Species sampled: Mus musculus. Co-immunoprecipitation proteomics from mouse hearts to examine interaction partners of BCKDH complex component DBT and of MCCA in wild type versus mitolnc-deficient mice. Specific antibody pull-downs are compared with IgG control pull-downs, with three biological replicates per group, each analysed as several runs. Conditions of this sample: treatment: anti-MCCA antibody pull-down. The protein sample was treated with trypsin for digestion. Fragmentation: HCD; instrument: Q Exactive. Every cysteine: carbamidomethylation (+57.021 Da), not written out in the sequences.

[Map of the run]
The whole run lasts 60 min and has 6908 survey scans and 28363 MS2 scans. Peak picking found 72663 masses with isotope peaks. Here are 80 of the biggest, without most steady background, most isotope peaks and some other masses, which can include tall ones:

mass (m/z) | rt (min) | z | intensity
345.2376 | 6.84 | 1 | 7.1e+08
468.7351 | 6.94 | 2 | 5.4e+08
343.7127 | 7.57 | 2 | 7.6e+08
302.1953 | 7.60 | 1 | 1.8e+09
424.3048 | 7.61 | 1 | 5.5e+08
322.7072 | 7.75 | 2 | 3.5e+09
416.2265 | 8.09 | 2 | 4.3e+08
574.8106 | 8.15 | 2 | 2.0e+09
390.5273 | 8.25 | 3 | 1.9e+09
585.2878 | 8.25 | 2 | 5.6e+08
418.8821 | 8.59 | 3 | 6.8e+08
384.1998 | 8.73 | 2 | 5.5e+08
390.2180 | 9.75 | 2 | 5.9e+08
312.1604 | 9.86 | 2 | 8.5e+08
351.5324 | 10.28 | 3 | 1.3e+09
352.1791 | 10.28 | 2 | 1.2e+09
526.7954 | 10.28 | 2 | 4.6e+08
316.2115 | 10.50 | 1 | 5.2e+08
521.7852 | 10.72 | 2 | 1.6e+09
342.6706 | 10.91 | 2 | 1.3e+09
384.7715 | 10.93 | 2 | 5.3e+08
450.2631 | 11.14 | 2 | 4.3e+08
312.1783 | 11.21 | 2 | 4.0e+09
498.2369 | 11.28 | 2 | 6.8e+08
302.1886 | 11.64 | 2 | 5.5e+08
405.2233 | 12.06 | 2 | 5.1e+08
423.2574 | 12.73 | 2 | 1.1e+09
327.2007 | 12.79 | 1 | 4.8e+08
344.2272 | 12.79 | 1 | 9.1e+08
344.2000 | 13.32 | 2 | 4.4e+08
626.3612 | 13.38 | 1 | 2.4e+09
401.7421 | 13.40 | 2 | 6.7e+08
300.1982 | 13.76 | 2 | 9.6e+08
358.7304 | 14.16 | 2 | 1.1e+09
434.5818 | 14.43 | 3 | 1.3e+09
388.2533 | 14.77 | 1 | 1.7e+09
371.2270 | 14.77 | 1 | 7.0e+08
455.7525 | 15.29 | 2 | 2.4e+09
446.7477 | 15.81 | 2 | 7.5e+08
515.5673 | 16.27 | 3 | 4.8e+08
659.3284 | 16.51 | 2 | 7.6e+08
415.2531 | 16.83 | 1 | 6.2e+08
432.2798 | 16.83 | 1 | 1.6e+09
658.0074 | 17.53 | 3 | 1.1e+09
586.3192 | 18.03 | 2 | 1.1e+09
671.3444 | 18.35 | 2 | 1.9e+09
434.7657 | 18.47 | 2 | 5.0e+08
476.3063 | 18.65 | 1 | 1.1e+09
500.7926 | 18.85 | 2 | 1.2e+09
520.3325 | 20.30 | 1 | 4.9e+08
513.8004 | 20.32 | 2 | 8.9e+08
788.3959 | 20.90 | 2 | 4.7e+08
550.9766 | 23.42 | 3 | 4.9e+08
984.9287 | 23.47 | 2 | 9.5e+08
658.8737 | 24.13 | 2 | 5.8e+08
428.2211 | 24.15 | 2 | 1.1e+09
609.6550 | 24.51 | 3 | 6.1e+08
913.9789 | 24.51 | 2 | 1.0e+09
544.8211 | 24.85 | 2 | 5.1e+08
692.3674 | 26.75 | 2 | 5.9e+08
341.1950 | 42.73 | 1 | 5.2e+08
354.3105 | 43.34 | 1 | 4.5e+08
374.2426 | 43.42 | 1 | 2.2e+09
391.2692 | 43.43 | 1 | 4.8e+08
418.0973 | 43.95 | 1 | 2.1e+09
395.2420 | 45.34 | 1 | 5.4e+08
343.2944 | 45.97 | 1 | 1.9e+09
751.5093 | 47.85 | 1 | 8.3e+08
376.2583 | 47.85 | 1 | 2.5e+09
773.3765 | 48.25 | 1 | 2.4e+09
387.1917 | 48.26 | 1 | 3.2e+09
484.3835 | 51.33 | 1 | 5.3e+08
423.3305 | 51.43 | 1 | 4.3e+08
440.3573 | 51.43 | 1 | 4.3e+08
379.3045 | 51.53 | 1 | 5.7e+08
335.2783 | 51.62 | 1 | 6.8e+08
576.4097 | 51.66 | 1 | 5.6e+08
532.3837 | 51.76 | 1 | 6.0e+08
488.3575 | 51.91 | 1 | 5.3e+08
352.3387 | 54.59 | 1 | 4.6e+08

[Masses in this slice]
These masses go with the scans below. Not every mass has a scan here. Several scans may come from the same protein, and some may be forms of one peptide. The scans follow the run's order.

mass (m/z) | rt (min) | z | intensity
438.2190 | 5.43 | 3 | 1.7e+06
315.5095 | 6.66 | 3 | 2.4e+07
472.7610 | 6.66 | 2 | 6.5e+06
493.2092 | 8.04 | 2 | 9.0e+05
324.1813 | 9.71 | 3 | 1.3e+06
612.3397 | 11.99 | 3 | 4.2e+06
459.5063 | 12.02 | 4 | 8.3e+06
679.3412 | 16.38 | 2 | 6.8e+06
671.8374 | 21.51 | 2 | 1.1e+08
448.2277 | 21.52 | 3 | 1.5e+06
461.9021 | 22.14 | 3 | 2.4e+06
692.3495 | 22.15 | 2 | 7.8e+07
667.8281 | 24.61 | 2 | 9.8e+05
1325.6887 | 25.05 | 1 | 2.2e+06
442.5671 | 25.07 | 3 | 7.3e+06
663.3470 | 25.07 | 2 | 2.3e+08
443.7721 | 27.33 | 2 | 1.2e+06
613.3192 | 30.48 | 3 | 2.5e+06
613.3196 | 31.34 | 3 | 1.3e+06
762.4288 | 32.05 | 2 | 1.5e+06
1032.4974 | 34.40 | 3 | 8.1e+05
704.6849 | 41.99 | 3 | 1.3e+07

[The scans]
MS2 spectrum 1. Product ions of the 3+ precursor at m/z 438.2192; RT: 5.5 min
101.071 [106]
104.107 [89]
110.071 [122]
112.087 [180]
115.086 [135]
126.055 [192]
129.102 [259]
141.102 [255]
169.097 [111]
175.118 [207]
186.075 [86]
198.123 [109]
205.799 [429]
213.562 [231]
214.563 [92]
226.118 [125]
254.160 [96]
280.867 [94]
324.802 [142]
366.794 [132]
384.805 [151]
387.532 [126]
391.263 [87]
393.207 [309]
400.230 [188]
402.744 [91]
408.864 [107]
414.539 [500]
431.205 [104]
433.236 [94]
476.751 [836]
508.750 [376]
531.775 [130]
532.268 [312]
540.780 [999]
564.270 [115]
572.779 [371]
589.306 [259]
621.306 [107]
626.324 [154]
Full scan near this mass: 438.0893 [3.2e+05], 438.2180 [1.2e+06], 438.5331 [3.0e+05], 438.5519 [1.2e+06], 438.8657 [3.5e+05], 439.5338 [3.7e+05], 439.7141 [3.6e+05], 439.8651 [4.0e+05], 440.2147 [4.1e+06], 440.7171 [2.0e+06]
Peptide call: APQSM(+15.99)RPEAGPR
Match confidence: 99%
Matched peaks:
175.118	y1
400.230	y4
626.324	y6
508.750	y9++
572.779	y10++
621.306	y11++
414.539	y11+++
169.097	b2
254.160	y2-H2O
476.751	y9-CH4SO++
540.780	y10-CH4SO++
564.270	y10-NH3++
589.306	y11-CH4SO++
141.102	a2
226.118	AGP internal
101.071	imm. Q
112.087	imm. R-NH3

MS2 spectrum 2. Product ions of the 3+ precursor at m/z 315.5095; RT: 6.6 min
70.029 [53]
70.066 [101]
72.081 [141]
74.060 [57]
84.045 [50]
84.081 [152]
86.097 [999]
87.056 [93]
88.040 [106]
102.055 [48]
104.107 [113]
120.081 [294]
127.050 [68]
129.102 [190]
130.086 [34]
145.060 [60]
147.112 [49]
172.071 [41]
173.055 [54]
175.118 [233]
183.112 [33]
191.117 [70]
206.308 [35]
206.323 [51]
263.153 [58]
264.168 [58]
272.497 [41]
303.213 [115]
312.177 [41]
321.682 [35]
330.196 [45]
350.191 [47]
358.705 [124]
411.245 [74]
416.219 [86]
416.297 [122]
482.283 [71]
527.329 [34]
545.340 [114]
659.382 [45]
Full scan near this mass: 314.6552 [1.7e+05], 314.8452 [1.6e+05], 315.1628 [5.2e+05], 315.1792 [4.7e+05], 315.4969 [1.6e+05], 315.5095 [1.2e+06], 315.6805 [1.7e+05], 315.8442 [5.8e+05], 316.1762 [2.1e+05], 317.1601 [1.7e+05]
Peptide call: LDGNEIKR
Match confidence: 99%
Matched peaks:
175.118	y1
303.213	y2
416.297	y3
545.340	y4
659.382	y5
330.196	y5++
358.705	y6++
416.219	y7++
527.329	y4-H2O
264.168	y4-H2O++
321.682	y5-NH3++
350.191	y6-NH3++
145.060	DG-CO internal
172.071	GN internal
173.055	DG internal
84.045	imm. E-H2O
84.081	imm. K-NH3
86.097	imm. L/I
87.056	imm. N
88.040	imm. D
102.055	imm. E

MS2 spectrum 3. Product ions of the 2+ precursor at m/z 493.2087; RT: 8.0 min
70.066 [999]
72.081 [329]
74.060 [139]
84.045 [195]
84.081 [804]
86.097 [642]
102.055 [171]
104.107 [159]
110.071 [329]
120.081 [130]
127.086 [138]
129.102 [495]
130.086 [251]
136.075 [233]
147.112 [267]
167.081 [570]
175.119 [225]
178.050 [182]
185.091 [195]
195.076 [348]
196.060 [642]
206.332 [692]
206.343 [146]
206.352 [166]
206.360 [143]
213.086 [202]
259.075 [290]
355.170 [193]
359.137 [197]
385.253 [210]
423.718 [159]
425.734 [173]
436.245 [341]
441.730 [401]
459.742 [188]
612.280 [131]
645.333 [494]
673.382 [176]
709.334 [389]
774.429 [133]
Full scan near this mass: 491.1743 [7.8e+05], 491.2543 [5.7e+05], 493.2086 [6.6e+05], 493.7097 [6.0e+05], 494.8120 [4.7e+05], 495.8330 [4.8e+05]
Peptide call: EM(+15.99)PNM(+15.99)FGK
Match confidence: 90%
Matched peaks:
147.112	y1
612.280	y5
709.334	y6
355.170	y6++
129.102	y1-H2O
130.086	y1-NH3
645.333	y6-CH4SO
213.086	b2-CH4SO
259.075	b2-H2O
102.055	a1
359.137	M(+15.99)PN internal
70.066	imm. P
84.045	imm. E-H2O
84.081	imm. K-NH3
120.081	imm. F

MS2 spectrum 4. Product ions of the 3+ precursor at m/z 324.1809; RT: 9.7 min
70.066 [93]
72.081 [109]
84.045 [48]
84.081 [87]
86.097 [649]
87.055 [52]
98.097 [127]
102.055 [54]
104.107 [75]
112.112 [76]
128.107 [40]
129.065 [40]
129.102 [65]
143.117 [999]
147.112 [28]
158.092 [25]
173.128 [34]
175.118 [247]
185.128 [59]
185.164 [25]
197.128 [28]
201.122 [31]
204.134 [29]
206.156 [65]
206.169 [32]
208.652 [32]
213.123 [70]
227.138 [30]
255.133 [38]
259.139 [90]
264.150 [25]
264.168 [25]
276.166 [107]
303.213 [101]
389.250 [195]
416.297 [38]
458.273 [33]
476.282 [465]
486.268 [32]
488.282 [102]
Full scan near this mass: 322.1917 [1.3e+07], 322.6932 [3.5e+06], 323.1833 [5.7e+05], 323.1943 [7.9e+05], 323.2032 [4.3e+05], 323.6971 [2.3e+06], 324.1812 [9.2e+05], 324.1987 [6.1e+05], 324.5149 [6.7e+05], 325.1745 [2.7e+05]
Peptide call: (+26.02)-LDGNEIKR
Match confidence: 35%
Matched peaks:
175.118	y1
303.213	y2
416.297	y3
208.652	y3++
255.133	b2
158.092	y1-NH3
264.168	y4-H2O++
112.112	a1
227.138	a2
84.045	imm. E-H2O
84.081	imm. K-NH3
86.097	imm. L/I
87.055	imm. N
102.055	imm. E

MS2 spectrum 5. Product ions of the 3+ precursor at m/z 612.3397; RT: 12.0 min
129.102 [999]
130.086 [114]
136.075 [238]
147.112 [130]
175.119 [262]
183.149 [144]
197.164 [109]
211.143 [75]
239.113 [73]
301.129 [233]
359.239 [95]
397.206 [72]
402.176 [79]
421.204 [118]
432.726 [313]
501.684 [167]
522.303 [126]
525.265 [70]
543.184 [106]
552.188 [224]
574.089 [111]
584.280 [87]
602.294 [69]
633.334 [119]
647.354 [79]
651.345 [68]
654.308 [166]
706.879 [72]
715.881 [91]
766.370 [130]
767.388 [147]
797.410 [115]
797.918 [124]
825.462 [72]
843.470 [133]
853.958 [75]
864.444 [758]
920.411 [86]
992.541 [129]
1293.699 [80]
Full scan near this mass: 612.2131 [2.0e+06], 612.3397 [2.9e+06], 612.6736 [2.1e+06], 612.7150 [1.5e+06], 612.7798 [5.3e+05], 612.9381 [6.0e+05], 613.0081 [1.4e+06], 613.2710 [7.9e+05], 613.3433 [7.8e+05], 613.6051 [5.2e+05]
Peptide call: KIYHTSIKPLEQSYK
Match confidence: 99%
Matched peaks:
147.112	y1
397.206	y3
525.265	y4
654.308	y5
767.388	y6
864.444	y7
432.726	y7++
992.541	y8
1293.699	y11
647.354	y11++
715.881	y12++
797.410	y13++
853.958	y14++
843.470	b7
129.102	y1-H2O
130.086	y1-NH3
706.879	y12-H2O++
825.462	b7-H2O
183.149	PL-CO internal
211.143	PL internal
239.113	HT internal
301.129	YH internal
402.176	YHT internal
136.075	imm. Y
797.918	y13++ iso1

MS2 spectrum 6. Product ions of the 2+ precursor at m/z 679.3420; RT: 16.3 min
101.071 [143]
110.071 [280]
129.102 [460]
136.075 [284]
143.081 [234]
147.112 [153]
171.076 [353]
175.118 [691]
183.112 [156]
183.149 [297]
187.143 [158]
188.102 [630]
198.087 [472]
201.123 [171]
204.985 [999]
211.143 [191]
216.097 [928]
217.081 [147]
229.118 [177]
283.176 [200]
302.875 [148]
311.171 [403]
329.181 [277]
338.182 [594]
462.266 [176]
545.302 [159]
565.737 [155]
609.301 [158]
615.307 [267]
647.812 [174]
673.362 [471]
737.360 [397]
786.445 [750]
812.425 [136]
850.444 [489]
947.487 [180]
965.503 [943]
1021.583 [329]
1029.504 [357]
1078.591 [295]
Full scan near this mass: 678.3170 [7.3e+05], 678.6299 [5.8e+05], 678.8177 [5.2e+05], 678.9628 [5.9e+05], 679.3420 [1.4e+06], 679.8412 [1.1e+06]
Peptide call: NTLYLQM(+31.99)SSLR
Match confidence: 40%
Matched peaks:
175.118	y1
462.266	y4
1029.504	y8
216.097	b2
329.181	b3
198.087	b2-H2O
311.171	b3-H2O
188.102	a2
101.071	imm. Q
136.075	imm. Y

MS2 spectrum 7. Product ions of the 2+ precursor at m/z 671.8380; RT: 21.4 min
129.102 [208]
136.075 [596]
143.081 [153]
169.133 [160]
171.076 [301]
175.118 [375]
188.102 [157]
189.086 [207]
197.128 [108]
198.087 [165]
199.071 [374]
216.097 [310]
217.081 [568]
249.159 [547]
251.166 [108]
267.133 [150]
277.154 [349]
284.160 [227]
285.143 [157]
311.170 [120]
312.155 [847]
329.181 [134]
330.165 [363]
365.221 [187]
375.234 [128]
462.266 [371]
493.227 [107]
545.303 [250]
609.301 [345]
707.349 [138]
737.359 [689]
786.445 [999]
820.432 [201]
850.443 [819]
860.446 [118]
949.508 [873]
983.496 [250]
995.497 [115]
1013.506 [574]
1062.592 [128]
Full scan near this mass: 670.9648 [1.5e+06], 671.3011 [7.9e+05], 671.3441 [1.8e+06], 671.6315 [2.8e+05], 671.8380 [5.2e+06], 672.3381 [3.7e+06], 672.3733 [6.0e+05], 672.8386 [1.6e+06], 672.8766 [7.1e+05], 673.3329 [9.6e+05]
Peptide call: N(+0.98)TLYLQM(+15.99)SSLR
Match confidence: 98%
Matched peaks:
175.118	y1
375.234	y3
462.266	y4
609.301	y5
737.359	y6
850.443	y7
1013.506	y8
217.081	b2
330.165	b3
493.227	b4
545.303	y5-CH4SO
786.445	y7-CH4SO
949.508	y8-CH4SO
995.497	y8-H2O
1062.592	y9-CH4SO
199.071	b2-H2O
312.155	b3-H2O
189.086	a2
249.159	LY-CO internal
277.154	LY internal
136.075	imm. Y

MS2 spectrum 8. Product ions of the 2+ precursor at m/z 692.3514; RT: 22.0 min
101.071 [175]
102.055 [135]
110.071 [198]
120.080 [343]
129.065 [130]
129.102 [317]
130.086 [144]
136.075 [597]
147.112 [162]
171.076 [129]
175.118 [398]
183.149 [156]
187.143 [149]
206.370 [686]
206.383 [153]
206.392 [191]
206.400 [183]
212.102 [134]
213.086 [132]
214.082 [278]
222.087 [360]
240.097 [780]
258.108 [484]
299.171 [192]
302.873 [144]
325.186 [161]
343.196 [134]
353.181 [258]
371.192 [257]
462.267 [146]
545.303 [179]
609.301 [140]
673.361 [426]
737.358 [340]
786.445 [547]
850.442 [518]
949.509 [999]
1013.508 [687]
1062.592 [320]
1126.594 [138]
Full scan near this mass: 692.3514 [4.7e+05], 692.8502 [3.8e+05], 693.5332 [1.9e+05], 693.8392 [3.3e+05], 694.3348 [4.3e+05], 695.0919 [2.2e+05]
Compared with scan 7, this peptide measures about 41.03 Da heavier. Shared peaks include scan 7's y1, y4, y5, y6, y7 and y8. Shifted by that mass: scan 7's b2 to 258.108, b3 to 371.192.
Peptide call: (+42.01)-NTLYLQM(+15.99)SSLR
Match confidence: 80%
Matched peaks:
175.118	y1
462.267	y4
609.301	y5
737.358	y6
850.442	y7
1013.508	y8
1126.594	y9
258.108	b2
371.192	b3
545.303	y5-CH4SO
673.361	y6-CH4SO
786.445	y7-CH4SO
949.509	y8-CH4SO
1062.592	y9-CH4SO
240.097	b2-H2O
353.181	b3-H2O
129.065	a1
343.196	a3
101.071	imm. Q
136.075	imm. Y

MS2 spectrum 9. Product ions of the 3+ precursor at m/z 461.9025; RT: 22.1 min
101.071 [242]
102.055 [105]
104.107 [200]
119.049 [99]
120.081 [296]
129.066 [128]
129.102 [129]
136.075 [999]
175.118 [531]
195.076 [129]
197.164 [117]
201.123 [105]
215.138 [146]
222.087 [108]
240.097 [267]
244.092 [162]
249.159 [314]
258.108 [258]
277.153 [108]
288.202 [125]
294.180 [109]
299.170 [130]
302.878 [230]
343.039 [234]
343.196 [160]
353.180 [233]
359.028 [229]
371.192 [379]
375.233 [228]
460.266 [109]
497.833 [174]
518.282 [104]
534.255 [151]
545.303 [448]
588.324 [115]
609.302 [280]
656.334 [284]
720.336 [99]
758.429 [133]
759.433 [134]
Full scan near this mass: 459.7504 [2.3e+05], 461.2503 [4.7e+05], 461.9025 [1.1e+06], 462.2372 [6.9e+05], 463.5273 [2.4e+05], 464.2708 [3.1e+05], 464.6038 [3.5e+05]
Compared with scan 7, this peptide measures about 41.02 Da heavier. Recurring here: scan 7's y1, y3 and y5. Shifted by that mass: that scan's b2 to 258.108, b3 to 371.192, b4 to 534.255.
Peptide call: (+42.01)-NTLYLQM(+15.99)SSLR
Match confidence: 90%
Matched peaks:
175.118	y1
288.202	y2
375.233	y3
609.302	y5
258.108	b2
371.192	b3
534.255	b4
545.303	y5-CH4SO
720.336	y6-NH3
240.097	b2-H2O
353.180	b3-H2O
129.066	a1
343.196	a3
201.123	SL internal
215.138	TL internal
249.159	LY-CO internal
277.153	LY internal
101.071	imm. Q
136.075	imm. Y

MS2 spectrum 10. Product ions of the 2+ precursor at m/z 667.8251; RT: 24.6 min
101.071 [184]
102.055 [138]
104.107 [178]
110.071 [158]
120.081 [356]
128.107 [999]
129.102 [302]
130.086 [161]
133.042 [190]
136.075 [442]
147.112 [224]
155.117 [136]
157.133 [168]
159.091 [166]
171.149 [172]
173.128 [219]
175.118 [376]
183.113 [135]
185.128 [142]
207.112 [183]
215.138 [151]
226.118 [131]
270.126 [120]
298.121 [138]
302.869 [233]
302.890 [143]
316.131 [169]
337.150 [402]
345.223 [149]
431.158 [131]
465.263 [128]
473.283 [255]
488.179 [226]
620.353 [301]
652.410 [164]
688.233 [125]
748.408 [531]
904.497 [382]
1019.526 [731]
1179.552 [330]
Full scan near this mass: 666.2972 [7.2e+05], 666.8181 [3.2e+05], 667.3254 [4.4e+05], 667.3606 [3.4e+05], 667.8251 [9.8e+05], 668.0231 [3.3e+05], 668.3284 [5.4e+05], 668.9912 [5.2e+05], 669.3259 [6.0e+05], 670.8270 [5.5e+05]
Peptide call: (+42.01)-ICDGVQFGAGIR
Match confidence: 85%
Matched peaks:
175.118	y1
345.223	y3
473.283	y5
620.353	y6
748.408	y7
904.497	y9
1019.526	y10
1179.552	y11
316.131	b2
431.158	b3
488.179	b4
298.121	b2-H2O
128.107	a1
101.071	imm. Q
120.081	imm. F
133.042	imm. C(cam)

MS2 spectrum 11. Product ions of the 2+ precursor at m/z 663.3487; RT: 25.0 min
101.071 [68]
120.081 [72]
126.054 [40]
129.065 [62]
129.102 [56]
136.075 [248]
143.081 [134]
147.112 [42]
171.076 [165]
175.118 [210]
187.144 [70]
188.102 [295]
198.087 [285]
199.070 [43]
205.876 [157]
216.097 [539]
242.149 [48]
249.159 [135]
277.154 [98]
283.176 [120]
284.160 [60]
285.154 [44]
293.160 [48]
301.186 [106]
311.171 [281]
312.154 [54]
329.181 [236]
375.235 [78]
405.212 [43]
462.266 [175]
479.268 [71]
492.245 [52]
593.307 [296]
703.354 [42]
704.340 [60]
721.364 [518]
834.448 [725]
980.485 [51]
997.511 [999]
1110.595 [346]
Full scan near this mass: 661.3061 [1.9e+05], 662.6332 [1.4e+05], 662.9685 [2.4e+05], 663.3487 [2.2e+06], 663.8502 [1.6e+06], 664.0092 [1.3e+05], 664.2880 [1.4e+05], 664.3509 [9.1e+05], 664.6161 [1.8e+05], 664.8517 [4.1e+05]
Compared with scan 7, the neutral mass is about 16.98 Da lighter. Recurring here: scan 7's y1, y3 and y4.
Peptide call: NTLYLQMSSLR
Match confidence: 99%
Matched peaks:
175.118	y1
375.235	y3
462.266	y4
593.307	y5
721.364	y6
834.448	y7
997.511	y8
1110.595	y9
216.097	b2
329.181	b3
492.245	b4
703.354	y6-H2O
704.340	y6-NH3
980.485	y8-NH3
198.087	b2-H2O
199.070	b2-NH3
311.171	b3-H2O
312.154	b3-NH3
188.102	a2
301.186	a3
242.149	LQ internal
249.159	LY-CO internal
277.154	LY internal
405.212	YLQ internal
101.071	imm. Q
136.075	imm. Y

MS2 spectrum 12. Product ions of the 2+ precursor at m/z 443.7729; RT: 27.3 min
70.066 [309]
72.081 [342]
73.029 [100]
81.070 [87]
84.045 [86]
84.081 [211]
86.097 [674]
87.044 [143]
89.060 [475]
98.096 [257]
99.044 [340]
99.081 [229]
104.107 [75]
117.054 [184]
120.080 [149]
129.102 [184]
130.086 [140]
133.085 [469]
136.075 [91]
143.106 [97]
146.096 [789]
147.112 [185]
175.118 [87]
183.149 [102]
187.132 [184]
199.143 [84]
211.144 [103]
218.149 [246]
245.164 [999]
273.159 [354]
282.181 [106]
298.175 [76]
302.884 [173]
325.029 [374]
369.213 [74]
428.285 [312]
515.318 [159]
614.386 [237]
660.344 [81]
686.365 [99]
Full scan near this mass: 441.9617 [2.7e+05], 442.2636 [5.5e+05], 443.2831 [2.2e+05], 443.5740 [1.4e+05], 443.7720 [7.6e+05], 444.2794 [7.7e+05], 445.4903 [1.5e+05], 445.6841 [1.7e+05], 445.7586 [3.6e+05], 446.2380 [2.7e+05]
Peptide call: (+26.02)-VFVSPLAK
Match confidence: 85%
Matched peaks:
147.112	y1
218.149	y2
428.285	y4
515.318	y5
614.386	y6
273.159	b2
129.102	y1-H2O
130.086	y1-NH3
98.096	a1
245.164	a2
183.149	PL-CO internal
211.144	PL internal
282.181	PLA internal
298.175	SPL internal
369.213	SPLA internal
70.066	imm. P
72.081	imm. V
84.081	imm. K-NH3
86.097	imm. L/I
120.080	imm. F

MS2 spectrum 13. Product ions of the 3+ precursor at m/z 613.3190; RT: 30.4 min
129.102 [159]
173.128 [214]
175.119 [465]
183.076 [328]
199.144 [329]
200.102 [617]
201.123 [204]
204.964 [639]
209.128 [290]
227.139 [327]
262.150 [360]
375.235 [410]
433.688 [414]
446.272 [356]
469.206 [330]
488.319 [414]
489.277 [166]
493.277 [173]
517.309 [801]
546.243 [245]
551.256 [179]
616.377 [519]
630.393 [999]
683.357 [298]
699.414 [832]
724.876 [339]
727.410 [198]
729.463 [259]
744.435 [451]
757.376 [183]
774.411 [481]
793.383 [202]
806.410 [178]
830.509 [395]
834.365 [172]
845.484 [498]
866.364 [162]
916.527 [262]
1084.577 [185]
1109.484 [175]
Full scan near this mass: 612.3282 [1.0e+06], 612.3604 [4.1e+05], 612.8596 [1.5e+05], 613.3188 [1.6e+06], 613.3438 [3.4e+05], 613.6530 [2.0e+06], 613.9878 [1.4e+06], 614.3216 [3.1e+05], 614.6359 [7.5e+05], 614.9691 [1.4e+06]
Peptide call: YSPEEIAM(+15.99)ATVTALR(+14.02)R
Match confidence: 20%
Lower-ranked matches: KDGSSGSFGIKASPGSLSR (confidence 20%)
Matched peaks, taking the likeliest candidate:
175.119	y1
630.393	y5
729.463	y6
830.509	y7
1109.484	b10

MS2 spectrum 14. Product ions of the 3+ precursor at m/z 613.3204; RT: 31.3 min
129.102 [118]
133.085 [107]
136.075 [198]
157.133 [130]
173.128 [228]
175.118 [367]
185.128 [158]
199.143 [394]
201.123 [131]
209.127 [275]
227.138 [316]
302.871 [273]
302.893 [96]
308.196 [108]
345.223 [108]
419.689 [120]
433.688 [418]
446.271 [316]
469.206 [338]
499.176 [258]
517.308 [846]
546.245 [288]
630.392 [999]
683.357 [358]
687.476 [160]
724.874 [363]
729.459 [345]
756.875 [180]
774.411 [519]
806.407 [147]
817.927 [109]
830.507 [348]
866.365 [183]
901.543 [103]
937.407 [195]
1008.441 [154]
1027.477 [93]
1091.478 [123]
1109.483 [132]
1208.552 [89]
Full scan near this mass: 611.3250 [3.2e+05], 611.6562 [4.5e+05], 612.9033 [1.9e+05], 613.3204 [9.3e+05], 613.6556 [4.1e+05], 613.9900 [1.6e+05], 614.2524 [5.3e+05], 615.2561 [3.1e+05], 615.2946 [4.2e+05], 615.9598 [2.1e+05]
Peptide call: none found

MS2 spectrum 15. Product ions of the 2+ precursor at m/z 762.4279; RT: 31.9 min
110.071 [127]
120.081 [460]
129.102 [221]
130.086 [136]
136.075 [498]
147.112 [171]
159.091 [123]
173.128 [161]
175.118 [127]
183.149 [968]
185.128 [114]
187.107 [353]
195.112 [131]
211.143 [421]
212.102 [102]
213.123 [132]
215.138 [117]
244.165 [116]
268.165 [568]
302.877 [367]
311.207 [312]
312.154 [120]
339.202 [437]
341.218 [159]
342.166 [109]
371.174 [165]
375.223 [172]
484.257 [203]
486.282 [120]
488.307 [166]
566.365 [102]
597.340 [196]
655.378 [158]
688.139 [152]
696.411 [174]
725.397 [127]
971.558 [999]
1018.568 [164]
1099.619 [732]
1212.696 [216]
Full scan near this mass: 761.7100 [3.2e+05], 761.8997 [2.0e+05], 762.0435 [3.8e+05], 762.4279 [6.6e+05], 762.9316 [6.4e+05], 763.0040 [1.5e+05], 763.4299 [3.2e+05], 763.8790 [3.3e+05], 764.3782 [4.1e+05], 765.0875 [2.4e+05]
Peptide call: DVPLGAPLCIIVEK
Match confidence: 99%
Matched peaks:
147.112	y1
375.223	y3
488.307	y4
971.558	y8
486.282	y8++
1099.619	y10
1212.696	y11
655.378	y12++
312.154	b3
129.102	y1-H2O
130.086	y1-NH3
187.107	a2
268.165	PLG internal
339.202	PLGA internal
371.174	PLC internal
484.257	PLCI internal
597.340	PLCII internal
696.411	PLCIIV internal

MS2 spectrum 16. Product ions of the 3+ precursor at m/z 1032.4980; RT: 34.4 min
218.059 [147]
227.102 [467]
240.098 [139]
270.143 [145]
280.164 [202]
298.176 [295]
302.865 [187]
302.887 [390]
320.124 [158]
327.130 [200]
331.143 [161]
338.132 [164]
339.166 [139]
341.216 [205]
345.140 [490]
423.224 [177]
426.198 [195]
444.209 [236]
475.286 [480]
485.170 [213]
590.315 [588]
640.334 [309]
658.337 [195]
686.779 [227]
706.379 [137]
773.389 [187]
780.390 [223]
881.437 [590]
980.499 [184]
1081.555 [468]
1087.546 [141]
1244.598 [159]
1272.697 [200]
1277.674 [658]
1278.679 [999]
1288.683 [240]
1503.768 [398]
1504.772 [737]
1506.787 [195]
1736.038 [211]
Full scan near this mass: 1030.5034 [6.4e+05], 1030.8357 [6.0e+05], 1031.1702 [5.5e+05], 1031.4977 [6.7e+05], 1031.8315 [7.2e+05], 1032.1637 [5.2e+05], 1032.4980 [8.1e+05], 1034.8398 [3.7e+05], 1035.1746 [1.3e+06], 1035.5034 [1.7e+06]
Peptide call: unassigned

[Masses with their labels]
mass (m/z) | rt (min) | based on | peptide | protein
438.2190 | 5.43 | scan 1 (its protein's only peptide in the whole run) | APQSM(+15.99)RPEAGPR | Vwa1 (rests on one peptide)
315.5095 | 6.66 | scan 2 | LDGNEIKR | Fmod
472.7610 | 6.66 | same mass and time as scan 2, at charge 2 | LDGNEIKR | Fmod
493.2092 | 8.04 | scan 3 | EM(+15.99)PNM(+15.99)FGK | Ehd4
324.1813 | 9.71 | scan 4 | (+26.02)-LDGNEIKR (only a guess) | Fmod, if the peptide is right
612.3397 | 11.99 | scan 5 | KIYHTSIKPLEQSYK | Srl
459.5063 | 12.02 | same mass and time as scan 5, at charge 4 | KIYHTSIKPLEQSYK | Srl
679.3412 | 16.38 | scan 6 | NTLYLQM(+31.99)SSLR (only a guess) | Ig heavy chain V region 5-76 (P18529), if the peptide is right
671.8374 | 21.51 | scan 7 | N(+0.98)TLYLQM(+15.99)SSLR | Ig heavy chain V region 5-76 (P18529)
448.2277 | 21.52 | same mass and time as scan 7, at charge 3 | N(+0.98)TLYLQM(+15.99)SSLR | Ig heavy chain V region 5-76 (P18529)
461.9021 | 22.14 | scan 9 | (+42.01)-NTLYLQM(+15.99)SSLR | Ig heavy chain V region 5-76 (P18529)
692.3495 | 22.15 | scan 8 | (+42.01)-NTLYLQM(+15.99)SSLR (uncertain) | Ig heavy chain V region 5-76 (P18529), if the peptide is right
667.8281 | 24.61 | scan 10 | (+42.01)-ICDGVQFGAGIR | Samm50
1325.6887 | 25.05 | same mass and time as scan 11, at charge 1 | NTLYLQMSSLR | Ig heavy chain V region 5-76 (P18529)
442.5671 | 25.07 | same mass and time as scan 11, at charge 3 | NTLYLQMSSLR | Ig heavy chain V region 5-76 (P18529)
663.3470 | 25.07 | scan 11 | NTLYLQMSSLR | Ig heavy chain V region 5-76 (P18529)
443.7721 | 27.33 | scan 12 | (+26.02)-VFVSPLAK | Dlat
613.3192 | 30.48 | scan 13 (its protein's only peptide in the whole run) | YSPEEIAM(+15.99)ATVTALR(+14.02)R (only a guess) | Aldoc, if the peptide is right (rests on one peptide)
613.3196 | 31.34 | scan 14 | not assigned | -
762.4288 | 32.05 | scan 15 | DVPLGAPLCIIVEK | Dlat
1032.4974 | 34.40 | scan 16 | not assigned | -
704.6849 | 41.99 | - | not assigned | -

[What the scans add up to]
- Scans 12 and 15: 2 peptides of Dihydrolipoyllysine-residue acetyltransferase component of pyruvate dehydrogenase complex, mitochondrial (Dlat, Q8BMF4). These scans cover residues 282-295 and 350-357 of its 642 residues.